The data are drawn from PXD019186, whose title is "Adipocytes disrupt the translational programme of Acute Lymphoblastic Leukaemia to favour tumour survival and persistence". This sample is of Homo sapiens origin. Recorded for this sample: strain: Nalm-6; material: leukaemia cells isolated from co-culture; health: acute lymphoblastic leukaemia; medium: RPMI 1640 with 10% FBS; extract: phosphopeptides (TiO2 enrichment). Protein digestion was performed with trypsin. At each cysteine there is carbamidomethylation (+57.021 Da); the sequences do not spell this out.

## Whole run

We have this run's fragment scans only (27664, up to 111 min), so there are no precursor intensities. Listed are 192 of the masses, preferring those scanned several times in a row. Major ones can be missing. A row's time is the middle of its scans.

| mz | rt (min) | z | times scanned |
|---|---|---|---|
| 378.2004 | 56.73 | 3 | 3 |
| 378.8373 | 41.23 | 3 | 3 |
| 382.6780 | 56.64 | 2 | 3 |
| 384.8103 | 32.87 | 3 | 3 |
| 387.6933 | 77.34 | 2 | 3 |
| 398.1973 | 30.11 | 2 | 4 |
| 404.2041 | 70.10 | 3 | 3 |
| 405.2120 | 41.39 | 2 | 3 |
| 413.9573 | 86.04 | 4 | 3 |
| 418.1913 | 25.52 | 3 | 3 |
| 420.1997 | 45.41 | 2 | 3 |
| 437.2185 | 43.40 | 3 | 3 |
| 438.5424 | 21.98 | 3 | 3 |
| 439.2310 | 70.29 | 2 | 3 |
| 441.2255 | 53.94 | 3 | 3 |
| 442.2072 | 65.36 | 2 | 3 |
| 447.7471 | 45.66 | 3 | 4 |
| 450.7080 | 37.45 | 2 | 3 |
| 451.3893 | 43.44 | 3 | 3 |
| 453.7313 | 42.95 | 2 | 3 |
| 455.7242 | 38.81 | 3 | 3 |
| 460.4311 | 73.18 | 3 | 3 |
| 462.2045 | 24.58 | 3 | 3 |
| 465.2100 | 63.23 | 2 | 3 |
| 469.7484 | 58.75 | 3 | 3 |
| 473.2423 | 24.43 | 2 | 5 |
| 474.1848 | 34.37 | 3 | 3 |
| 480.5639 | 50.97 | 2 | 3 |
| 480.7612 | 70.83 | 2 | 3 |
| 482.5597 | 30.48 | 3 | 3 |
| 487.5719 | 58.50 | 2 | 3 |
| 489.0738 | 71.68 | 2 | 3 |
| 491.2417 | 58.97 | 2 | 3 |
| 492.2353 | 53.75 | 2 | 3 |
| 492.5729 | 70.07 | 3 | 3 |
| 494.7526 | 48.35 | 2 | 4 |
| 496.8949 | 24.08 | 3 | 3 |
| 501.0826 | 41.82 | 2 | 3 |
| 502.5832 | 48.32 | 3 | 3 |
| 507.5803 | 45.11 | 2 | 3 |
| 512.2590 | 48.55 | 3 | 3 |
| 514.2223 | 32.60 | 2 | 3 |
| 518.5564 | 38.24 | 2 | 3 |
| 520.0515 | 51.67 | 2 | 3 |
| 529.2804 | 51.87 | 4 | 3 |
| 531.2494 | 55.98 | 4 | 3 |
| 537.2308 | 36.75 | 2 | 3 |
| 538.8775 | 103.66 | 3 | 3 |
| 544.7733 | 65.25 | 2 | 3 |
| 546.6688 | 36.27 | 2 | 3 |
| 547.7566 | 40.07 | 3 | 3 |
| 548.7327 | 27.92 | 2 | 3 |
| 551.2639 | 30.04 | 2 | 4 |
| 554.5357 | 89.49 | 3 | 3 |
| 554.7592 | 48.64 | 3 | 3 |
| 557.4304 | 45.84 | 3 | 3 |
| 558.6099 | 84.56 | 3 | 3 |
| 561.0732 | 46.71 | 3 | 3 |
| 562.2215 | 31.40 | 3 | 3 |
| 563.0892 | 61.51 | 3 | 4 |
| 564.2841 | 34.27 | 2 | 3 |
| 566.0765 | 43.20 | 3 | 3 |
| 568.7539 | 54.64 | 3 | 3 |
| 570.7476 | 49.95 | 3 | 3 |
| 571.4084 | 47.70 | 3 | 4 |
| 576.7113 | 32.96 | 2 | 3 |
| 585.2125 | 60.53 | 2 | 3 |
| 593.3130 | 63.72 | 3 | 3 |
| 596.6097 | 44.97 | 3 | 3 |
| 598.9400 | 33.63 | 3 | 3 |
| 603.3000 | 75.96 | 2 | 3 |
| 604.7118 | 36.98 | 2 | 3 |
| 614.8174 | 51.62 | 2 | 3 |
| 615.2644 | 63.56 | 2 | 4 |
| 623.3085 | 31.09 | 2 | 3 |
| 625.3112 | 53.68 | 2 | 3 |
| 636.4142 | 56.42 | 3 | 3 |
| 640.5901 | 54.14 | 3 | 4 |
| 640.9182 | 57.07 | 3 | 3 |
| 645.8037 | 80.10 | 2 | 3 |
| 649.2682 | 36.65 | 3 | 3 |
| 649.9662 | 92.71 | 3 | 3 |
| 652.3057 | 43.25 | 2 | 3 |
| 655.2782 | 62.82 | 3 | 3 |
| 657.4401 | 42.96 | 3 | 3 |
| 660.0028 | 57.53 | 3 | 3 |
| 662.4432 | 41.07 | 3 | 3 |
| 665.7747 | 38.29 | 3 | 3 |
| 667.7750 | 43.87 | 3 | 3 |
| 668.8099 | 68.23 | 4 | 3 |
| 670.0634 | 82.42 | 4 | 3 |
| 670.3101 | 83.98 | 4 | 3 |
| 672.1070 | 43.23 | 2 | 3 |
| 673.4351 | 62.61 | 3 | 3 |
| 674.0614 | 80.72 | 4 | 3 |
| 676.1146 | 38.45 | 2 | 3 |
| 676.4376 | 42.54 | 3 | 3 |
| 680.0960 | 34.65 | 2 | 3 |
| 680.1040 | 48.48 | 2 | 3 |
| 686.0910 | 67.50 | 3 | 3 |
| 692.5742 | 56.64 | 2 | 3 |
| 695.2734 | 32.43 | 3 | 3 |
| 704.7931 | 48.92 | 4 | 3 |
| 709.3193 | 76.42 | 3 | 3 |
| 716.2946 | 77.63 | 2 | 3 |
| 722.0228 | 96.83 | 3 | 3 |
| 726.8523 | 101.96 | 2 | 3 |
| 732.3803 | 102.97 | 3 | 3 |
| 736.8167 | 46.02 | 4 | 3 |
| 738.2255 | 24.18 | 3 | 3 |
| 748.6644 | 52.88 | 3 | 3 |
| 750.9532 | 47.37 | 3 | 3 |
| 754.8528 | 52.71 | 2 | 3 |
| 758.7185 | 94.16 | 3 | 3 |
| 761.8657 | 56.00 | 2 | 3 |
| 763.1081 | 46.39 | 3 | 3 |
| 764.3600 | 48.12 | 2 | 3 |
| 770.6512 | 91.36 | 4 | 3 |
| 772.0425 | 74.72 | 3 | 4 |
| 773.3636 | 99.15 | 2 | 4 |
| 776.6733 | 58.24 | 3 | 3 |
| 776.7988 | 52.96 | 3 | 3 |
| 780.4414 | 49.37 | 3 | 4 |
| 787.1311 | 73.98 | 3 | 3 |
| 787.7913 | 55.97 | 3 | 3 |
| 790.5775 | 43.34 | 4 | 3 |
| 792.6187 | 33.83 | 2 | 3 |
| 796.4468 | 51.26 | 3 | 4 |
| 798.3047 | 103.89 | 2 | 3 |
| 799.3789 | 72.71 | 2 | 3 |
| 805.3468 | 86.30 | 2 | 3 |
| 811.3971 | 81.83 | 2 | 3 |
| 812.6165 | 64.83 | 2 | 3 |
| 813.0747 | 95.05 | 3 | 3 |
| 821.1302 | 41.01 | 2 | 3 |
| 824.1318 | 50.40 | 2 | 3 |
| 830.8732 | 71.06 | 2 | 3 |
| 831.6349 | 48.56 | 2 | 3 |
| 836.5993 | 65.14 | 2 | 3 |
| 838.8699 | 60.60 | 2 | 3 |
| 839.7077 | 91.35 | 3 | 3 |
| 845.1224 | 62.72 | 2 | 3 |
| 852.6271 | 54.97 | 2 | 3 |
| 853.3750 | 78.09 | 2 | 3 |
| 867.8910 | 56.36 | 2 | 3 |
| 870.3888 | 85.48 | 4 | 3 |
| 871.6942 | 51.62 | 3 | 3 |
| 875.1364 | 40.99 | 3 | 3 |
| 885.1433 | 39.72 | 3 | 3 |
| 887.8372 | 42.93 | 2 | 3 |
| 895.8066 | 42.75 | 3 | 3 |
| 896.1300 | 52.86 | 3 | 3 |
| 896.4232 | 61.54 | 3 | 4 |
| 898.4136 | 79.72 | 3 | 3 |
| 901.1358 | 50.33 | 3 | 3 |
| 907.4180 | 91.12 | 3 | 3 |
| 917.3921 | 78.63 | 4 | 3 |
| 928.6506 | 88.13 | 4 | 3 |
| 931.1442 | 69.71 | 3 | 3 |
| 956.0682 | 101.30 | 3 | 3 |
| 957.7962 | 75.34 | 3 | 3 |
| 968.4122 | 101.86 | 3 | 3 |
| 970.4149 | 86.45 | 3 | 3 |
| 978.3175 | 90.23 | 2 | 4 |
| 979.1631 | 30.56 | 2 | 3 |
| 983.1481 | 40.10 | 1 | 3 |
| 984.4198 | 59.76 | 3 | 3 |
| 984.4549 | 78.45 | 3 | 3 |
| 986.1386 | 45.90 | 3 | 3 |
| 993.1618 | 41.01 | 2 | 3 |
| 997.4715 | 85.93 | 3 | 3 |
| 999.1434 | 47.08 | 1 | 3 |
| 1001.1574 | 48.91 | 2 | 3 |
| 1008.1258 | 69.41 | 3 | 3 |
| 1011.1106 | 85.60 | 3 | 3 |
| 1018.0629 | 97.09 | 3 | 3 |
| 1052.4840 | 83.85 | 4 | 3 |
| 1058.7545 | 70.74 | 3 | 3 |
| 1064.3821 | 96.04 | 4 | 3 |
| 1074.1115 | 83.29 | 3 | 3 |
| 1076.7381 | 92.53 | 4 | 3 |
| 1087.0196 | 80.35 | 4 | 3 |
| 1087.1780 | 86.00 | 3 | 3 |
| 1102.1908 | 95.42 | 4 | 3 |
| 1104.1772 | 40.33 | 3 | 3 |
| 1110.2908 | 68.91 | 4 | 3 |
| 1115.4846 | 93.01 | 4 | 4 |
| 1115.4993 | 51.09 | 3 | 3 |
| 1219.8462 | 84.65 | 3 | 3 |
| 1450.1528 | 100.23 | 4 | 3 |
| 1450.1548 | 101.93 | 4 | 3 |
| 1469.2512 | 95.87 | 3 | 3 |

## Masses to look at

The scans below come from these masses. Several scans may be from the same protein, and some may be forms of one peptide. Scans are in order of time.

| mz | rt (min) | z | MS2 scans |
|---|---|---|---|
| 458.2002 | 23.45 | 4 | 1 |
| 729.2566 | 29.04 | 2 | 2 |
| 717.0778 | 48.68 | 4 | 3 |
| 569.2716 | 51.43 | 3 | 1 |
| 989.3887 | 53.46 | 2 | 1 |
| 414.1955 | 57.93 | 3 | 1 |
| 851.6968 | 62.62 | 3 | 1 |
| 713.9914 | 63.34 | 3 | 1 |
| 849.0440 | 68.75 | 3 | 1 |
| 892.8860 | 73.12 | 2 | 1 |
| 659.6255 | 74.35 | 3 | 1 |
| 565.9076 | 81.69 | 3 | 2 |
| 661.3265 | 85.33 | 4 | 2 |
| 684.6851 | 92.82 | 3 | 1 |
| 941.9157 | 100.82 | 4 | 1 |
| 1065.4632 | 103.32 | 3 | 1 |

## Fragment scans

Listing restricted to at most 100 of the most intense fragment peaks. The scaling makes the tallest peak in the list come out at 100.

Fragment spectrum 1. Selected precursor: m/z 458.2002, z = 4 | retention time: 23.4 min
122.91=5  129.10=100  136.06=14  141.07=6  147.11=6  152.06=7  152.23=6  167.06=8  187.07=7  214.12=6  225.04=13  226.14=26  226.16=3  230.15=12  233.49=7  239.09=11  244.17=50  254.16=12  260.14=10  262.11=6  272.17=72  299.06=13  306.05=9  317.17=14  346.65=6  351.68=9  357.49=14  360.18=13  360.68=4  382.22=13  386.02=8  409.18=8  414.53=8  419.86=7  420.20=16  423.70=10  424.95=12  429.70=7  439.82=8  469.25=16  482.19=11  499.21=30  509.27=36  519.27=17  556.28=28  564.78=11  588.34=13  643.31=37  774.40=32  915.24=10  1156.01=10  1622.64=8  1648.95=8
Assignments: 129.10: y1-H2O; 244.17: y2; 509.27: y9²⁺; 774.40: y7; 499.21: b5-H3PO4; 588.34: y5; 230.15: y4²⁺; 564.78: y10-H2O²⁺; 147.11: y1; 226.16: y2-H2O
Best candidate: KADS(ph)DSEDKGEESKPK (favoured) or KADSDS(ph)EDKGEESKPK (outside chance)
The peaks do not settle the modification site.
From: Chromobox protein homolog 1 (CBX1, P83916)

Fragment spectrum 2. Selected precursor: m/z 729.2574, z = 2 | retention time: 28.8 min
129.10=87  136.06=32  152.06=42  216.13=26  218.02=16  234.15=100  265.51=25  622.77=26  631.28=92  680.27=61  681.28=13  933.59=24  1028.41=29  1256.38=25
Assignments: 234.15: y2; 129.10: y1-H2O; 680.27: y6; 216.13: y2-H2O
Best candidate: KS(ph)LS(ph)DSESDDSK (outside chance) or KS(ph)LSDSES(ph)DDSK (outside chance) or KS(ph)LSDS(ph)ESDDSK (outside chance) or KSLS(ph)DSES(ph)DDSK (outside chance)
The peaks do not settle the modification site.
From: Chromobox protein homolog 3 (CBX3, Q13185), if the peptide is right

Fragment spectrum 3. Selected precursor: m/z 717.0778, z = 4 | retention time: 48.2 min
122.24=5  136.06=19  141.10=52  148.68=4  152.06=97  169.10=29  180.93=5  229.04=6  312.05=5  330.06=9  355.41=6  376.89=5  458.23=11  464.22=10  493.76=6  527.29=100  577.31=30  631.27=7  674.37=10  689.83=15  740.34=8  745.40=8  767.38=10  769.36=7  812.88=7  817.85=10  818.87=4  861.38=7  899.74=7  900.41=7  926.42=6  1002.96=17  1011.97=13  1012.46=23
Assignments: 527.29: y5; 141.10: a2; 577.31: internal-PQTHL; 169.10: b2; 1012.46: y24-H3PO4²⁺ iso1; 689.83: y16-H3PO4²⁺; 1011.97: y24-H3PO4²⁺; 817.85: y18²⁺; 464.22: internal-PQTH; 674.37: internal-PPQTHL; 767.38: b17²⁺; 745.40: b7; 631.27: y13²⁺; 899.74: y29³⁺; 493.76: b10²⁺
Best candidate: APPQTHLPSGASSGTGSASATHGGGS(ph)PPGTR (favoured) or APPQTHLPSGASSGTGSASAT(ph)HGGGSPPGTR (outside chance) or APPQTHLPSGASSGTGSAS(ph)ATHGGGSPPGTR (outside chance)
The peaks do not settle the modification site.
From: Large proline-rich protein BAG6 (BAG6, P46379)

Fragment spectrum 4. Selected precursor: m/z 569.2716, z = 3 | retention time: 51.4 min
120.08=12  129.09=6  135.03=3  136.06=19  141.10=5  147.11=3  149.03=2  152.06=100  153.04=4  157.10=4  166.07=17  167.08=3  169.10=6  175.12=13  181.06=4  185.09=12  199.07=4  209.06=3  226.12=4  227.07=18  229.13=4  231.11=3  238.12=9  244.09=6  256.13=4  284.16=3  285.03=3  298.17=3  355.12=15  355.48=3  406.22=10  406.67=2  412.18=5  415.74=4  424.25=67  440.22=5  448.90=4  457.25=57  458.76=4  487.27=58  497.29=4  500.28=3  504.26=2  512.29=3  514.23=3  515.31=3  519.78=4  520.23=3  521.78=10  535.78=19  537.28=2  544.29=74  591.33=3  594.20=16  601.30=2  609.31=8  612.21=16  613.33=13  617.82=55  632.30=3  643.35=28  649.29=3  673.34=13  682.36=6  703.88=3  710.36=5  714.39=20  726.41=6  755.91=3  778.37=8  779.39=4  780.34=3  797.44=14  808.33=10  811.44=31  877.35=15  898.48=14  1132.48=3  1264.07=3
Assignments: 457.25: y4; 811.44: y8; 643.35: y6; 714.39: y7; 594.20: b5-H2O; 612.21: b5; 877.35: b8-H2O; 898.48: y9; 175.12: y1; 808.33: b7; 406.22: y8²⁺; 238.12: internal-SPA-H2O; 440.22: y4-NH3; 710.36: b7-H3PO4; 229.13: y4²⁺; 256.13: internal-SPA; 780.34: a7; 1132.48: b11-H2O; 514.23: b5-H3PO4; 284.16: internal-SPV
Best candidate: RNS(ph)SSPVSPASVPGQR (uncertain) or RNSSS(ph)PVSPASVPGQR (outside chance) or RNSS(ph)SPVSPASVPGQR (outside chance)
The peaks do not settle the modification site.
From: Probable E3 ubiquitin-protein ligase IRF2BPL (IRF2BPL, Q9H1B7)

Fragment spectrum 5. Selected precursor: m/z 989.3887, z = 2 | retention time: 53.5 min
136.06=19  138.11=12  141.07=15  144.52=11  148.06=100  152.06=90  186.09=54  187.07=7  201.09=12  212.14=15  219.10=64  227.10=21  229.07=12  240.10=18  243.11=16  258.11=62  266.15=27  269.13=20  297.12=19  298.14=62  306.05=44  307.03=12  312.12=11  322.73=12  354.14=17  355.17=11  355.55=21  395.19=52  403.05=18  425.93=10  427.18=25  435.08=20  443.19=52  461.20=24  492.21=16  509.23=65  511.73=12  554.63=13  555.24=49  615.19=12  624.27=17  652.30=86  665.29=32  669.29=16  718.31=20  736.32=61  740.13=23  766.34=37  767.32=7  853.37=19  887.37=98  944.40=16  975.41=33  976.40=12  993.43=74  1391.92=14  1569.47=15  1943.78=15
Assignments: 148.06: y1; 887.37: y9; 652.30: b7; 993.43: b11-H3PO4; 509.23: internal-PPAEN; 219.10: y2; 258.11: b3; 298.14: internal-PAE; 186.09: internal-GGA; 395.19: internal-PPAE; 443.19: y5-H2O; 555.24: internal-PEAEQ; 766.34: b8; 266.15: internal-PPA; 427.18: internal-PEAE; 461.20: y5; 853.37: b9; 240.10: b3-H2O; 243.11: internal-QGG; 201.09: y2-H2O
Best candidate: AADPPAENSS(ph)APEAEQGGAE (probable)
From: Y-box-binding protein 1 (YBX1, P67809)

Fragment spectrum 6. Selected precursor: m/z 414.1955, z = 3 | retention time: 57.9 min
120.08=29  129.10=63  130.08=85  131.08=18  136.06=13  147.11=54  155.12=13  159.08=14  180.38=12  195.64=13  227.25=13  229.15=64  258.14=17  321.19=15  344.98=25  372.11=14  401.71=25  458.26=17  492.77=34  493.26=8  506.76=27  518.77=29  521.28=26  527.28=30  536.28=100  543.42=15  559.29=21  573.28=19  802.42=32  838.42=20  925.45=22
Assignments: 536.28: y9-H3PO4²⁺; 129.10: y1-H2O; 147.11: y1; 492.77: y8-H3PO4²⁺; 802.42: y6; 527.28: internal-SRPW; 401.71: y6²⁺; 559.29: y4; 131.08: a2; 258.14: y2-H2O; 458.26: y7²⁺; 159.08: b2
Best candidate: ASS(ph)LSRPWEK (probable)
From: Pleckstrin homology domain-containing family O member 1 (PLEKHO1, Q53GL0)

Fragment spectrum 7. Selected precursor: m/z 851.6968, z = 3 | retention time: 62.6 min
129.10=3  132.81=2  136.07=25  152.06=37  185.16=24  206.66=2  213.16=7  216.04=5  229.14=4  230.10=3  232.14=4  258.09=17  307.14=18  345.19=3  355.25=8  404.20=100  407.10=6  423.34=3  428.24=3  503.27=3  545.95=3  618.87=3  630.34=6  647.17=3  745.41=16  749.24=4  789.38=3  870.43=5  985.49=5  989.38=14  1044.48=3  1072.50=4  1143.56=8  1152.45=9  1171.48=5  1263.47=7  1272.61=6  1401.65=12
Assignments: 404.20: y3; 185.16: a2; 307.14: y2; 258.09: internal-PC; 989.38: y7; 1401.65: b13; 1152.45: y8; 1143.56: b11; 1263.47: y9-H2O; 213.16: b2; 1272.61: b12; 630.34: b5; 407.10: internal-YY(ph); 985.49: b9; 216.04: imm(Y(ph)); 503.27: y4; 230.10: internal-PC-CO; 129.10: y1-H2O
Best candidate: VLCTRPSGNSAEEYY(ph)ENVPCK (probable)
From: Germinal center-associated signaling and motility protein (GCSAM, Q8N6F7)

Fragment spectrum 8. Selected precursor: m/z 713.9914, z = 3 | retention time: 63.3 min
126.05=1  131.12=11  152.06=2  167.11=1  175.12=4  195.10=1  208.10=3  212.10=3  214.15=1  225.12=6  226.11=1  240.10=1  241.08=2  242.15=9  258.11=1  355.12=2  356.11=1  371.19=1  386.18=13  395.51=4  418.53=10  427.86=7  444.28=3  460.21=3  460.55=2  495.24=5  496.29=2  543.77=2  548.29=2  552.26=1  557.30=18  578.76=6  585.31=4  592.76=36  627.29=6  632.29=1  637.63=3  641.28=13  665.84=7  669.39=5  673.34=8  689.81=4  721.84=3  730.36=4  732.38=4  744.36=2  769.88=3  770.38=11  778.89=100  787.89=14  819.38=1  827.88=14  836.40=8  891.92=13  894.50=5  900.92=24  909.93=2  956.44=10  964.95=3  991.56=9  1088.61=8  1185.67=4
Assignments: 778.89: y13-H3PO4²⁺; 900.92: y15-H3PO4²⁺; 557.30: y9²⁺; 827.88: y13²⁺; 242.15: b2; 836.40: y14-H3PO4²⁺; 673.34: y11-H3PO4²⁺; 225.12: b2-NH3; 585.31: y5; 730.36: y12-H3PO4²⁺; 732.38: y6; 175.12: y1; 212.10: internal-PN; 964.95: y16-H3PO4²⁺; 258.11: internal-QE; 632.29: y10-NH3²⁺; 214.15: a2; 371.19: b3; 240.10: internal-QE-H2O
Best candidate: LQEDPNYS(ph)PQRFPNAQR (secure)
From: Large proline-rich protein BAG6 (BAG6, P46379)

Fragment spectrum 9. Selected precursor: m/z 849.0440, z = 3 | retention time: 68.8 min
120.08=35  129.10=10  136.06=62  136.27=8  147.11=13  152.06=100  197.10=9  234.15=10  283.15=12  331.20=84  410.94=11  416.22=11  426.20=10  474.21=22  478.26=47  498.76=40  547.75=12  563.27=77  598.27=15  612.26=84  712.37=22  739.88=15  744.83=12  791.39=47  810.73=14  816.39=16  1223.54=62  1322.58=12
Assignments: 331.20: y3; 612.26: b11²⁺; 563.27: b11-H3PO4²⁺; 1223.54: b11; 791.39: y7; 478.26: y4; 498.76: b10-H3PO4²⁺; 120.08: imm(F); 474.21: b9²⁺; 712.37: b8-H3PO4; 816.39: precursor-H3PO4³⁺; 147.11: y1; 547.75: b10²⁺; 1322.58: b12; 283.15: b3-H3PO4; 234.15: y2; 129.10: y1-H2O; 197.10: b2-NH3
Best candidate: RGS(ph)AVATSHFEVGNTCPSEFPSK (uncertain) or RGSAVATS(ph)HFEVGNTCPSEFPSK (outside chance) or RGSAVAT(ph)SHFEVGNTCPSEFPSK (outside chance)
The peaks do not settle the modification site.
From: PHD finger protein 3 (PHF3, Q92576)

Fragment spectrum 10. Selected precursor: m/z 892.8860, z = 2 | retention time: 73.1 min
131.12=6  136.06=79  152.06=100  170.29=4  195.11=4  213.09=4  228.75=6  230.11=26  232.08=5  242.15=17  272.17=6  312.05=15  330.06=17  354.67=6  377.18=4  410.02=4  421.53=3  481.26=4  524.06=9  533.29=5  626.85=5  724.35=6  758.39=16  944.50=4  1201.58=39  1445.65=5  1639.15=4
Relative to scan 8, the neutral mass is about 355.19 Da lighter. Shared peaks include that scan's b2. Moved by the same mass: scan 8's y5 to 230.11 (y2 here), y6 to 377.18 (y3 here).
Assignments: 1201.58: y10-H3PO4; 230.11: y2; 242.15: b2; 758.39: y6; 1445.65: y12-H3PO4; 533.29: y4; 377.18: y3; 213.09: y2-NH3
Best candidate: LQEDPNYS(ph)PQRFPN (probable)
From: Large proline-rich protein BAG6 (BAG6, P46379)

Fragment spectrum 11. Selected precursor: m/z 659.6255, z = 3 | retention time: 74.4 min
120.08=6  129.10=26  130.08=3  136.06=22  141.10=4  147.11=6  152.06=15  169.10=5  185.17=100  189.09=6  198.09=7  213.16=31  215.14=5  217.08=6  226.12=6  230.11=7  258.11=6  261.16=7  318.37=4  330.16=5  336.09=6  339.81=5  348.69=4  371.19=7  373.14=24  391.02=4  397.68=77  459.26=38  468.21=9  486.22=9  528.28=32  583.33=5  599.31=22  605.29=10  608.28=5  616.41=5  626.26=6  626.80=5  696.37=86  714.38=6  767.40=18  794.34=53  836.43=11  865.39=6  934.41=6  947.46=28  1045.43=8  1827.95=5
Assignments: 185.17: a2; 696.37: y7-H3PO4; 397.68: y7²⁺; 794.34: y7; 459.26: y4; 528.28: y5-H3PO4; 213.16: b2; 129.10: y1-H2O; 599.31: y6-H3PO4; 767.40: y8-H3PO4; 261.16: y2; 865.39: y8; 147.11: y1; 934.41: y9-H2O; 626.26: y5; 217.08: internal-DT; 189.09: internal-TS; 169.10: internal-AP; 348.69: y7-H3PO4²⁺; 141.10: internal-AP-CO
Best candidate: VLDTSSLT(ph)QSAPAS(ph)PTNK (outside chance) or VLDTSS(ph)LTQSAPAS(ph)PTNK (outside chance) or VLDTS(ph)SLTQSAPAS(ph)PTNK (outside chance) or VLDTSSLTQS(ph)APAS(ph)PTNK (outside chance)
The peaks do not settle the modification site.
From: Regulatory-associated protein of mTOR (RPTOR, Q8N122), if the peptide is right

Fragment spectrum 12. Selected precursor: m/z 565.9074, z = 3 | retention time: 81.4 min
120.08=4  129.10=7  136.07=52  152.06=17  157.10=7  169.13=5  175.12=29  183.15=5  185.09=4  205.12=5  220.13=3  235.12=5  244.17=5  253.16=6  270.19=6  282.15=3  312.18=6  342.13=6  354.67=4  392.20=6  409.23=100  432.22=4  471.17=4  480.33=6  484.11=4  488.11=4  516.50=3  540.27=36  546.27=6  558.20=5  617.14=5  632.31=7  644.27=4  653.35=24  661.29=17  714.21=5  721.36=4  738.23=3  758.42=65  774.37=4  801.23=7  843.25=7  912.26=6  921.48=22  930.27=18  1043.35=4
Assignments: 409.23: y3; 136.07: imm(Y); 540.27: y4; 175.12: y1; 653.35: y5; 930.27: b7; 801.23: b6; 843.25: internal-PEDEY(ph)E; 157.10: a2; 912.26: b7-H2O; 312.18: y2; 392.20: y3-NH3; 342.13: internal-PED; 558.20: b5; 205.12: y3²⁺; 235.12: internal-PH; 617.14: internal-EDEY(ph); 488.11: internal-DEY(ph); 471.17: internal-PEDE; 1043.35: b8; 185.09: b2
Best candidate: SPEDEY(ph)ELLMPHR (secure)
From: Germinal center-associated signaling and motility protein (GCSAM, Q8N6F7)
Likely interfering peptide: LRPIYDYLDNGNNK/3 at m/z 565.62, with 270.19: b2; 432.22: y4; 480.33: b4; 546.27: y5; 661.29: y6; 758.42: b6; 774.37: y7; 921.48: b7

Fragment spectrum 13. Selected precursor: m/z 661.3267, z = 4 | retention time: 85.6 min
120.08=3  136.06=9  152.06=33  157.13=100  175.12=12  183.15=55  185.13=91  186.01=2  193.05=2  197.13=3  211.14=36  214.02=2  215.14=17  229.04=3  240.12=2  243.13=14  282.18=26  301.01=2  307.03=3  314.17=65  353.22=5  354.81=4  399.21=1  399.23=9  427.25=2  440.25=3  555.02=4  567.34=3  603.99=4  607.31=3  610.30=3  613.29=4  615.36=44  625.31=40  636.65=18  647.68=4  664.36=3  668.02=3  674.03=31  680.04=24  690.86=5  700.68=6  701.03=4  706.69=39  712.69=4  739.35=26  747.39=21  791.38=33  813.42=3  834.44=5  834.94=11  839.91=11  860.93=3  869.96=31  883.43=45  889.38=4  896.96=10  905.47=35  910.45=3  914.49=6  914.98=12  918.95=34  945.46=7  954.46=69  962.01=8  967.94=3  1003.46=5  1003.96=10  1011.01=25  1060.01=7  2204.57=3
Assignments: 157.13: a2; 185.13: b2; 954.46: y17-H3PO4²⁺; 314.17: b3; 183.15: internal-LP-CO; 883.43: y15-H3PO4²⁺; 625.31: y5; 211.14: internal-LP; 918.95: y16-H3PO4²⁺; 791.38: y7-H3PO4; 282.18: internal-PLA; 739.35: y19³⁺; 1011.01: y18-H3PO4²⁺; 215.14: internal-LE-CO; 243.13: internal-LE; 175.12: y1; 839.91: y14-H3PO4²⁺; 1003.96: y17²⁺ iso1; 1003.46: y17²⁺; 353.22: internal-PLAA; 967.94: y16²⁺; 440.25: internal-PLAAS; 427.25: b4; 399.21: y3
Best candidate: ALELPLAASSIPRPRT(ph)PS(ph)PESHR (uncertain) or ALELPLAASS(ph)IPRPRTPS(ph)PESHR (uncertain)
The peaks do not settle the modification site.
From: Microtubule-associated protein 1S (MAP1S, Q66K74)

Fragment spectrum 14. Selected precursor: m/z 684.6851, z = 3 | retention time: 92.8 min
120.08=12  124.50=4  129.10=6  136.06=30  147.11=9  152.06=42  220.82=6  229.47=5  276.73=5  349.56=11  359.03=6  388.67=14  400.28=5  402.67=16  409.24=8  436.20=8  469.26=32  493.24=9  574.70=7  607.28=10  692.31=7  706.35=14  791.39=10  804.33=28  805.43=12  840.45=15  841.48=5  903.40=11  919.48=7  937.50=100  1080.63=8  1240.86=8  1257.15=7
Assignments: 937.50: y9; 469.26: y9²⁺; 804.33: b8; 840.45: y8; 706.35: b8-H3PO4; 903.40: b9; 607.28: b7-H3PO4; 147.11: y1; 493.24: b6-H3PO4; 409.24: y3; 919.48: y9-H2O; 129.10: y1-H2O
Best candidate: PAS(ph)PASNVVVLPSGSTVYVK (favoured) or PASPAS(ph)NVVVLPSGSTVYVK (outside chance)
The peaks do not settle the modification site.
From: BRCA2-interacting transcriptional repressor EMSY (EMSY, Q7Z589)

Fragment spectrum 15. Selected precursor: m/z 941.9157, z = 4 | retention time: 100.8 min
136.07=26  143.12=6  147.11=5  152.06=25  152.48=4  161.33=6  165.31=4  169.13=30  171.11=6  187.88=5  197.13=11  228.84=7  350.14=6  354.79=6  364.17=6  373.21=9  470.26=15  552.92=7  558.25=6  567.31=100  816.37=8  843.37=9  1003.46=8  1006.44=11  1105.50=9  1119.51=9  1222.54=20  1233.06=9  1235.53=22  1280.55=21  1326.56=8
Assignments: 567.31: y5; 169.13: internal-VP-CO; 136.07: imm(Y); 1235.53: y11; 470.26: y4; 1006.44: b9; 197.13: internal-VP; 373.21: y3; 1105.50: b10; 843.37: b8; 143.12: a2; 171.11: b2; 147.11: y1
Best candidate: GLLEDEADYVVPVEDNDENYIHPTESSS(ph)PPPEK (uncertain) or GLLEDEADYVVPVEDNDENYIHPTES(ph)SSPPPEK (outside chance) or GLLEDEADYVVPVEDNDENYIHPTESS(ph)SPPPEK (outside chance) or GLLEDEADYVVPVEDNDENYIHPT(ph)ESSSPPPEK (outside chance)
The peaks do not settle the modification site.
From: B-cell linker protein (BLNK, Q8WV28)

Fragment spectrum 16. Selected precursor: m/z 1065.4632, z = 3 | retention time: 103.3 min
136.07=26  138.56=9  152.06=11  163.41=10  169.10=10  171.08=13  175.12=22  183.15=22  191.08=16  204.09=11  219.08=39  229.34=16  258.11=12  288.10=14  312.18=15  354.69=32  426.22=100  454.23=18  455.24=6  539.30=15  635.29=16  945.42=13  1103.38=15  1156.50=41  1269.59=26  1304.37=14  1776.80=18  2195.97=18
Assignments: 426.22: y3; 1156.50: y8; 219.08: b2; 1269.59: y9; 175.12: y1; 454.23: internal-PIQD; 635.29: y9²⁺; 191.08: a2; 312.18: y2; 539.30: y4; 288.10: b3-H2O
Best candidate: MSSTPIQDNVDQTYSEELCY(ph)TLINHR (probable)
From: Germinal center-associated signaling and motility protein (GCSAM, Q8N6F7)

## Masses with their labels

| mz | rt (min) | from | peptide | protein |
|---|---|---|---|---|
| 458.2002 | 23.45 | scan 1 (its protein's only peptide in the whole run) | KADS(ph)DSEDKGEESKPK (site uncertain) | CBX1 (rests on one peptide) |
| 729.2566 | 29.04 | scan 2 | KS(ph)LS(ph)DSESDDSK (only a guess) | CBX3, if the peptide is right |
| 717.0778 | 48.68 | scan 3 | APPQTHLPSGASSGTGSASATHGGGS(ph)PPGTR (site uncertain) | BAG6 |
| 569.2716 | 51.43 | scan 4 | RNS(ph)SSPVSPASVPGQR (site uncertain) | IRF2BPL |
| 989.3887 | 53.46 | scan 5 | AADPPAENSS(ph)APEAEQGGAE | YBX1 |
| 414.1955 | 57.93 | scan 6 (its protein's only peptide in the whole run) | ASS(ph)LSRPWEK | PLEKHO1 (rests on one peptide) |
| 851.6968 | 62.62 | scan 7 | VLCTRPSGNSAEEYY(ph)ENVPCK | GCSAM |
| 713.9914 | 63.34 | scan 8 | LQEDPNYS(ph)PQRFPNAQR | BAG6 |
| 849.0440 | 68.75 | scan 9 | RGS(ph)AVATSHFEVGNTCPSEFPSK (site uncertain) | PHF3 |
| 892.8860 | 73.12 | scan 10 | LQEDPNYS(ph)PQRFPN | BAG6 |
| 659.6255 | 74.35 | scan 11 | VLDTSSLT(ph)QSAPAS(ph)PTNK (only a guess) | RPTOR, if the peptide is right |
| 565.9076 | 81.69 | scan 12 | SPEDEY(ph)ELLMPHR | GCSAM |
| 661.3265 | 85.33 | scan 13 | ALELPLAASSIPRPRT(ph)PS(ph)PESHR (site uncertain) | MAP1S |
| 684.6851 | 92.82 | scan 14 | PAS(ph)PASNVVVLPSGSTVYVK (site uncertain) | EMSY |
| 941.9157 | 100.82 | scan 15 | GLLEDEADYVVPVEDNDENYIHPTESSS(ph)PPPEK (site uncertain) | BLNK |
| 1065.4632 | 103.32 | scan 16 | MSSTPIQDNVDQTYSEELCY(ph)TLINHR | GCSAM |

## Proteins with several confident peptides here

- Scans 3, 8 and 10: 3 peptides of Large proline-rich protein BAG6 (BAG6, P46379). These scans cover residues 88-118 and 1110-1126 of its 1132 residues.
- Scans 7, 12 and 16: 3 peptides of Germinal center-associated signaling and motility protein (GCSAM, Q8N6F7). These scans cover residues 67-113 and 143-155 of its 178 residues.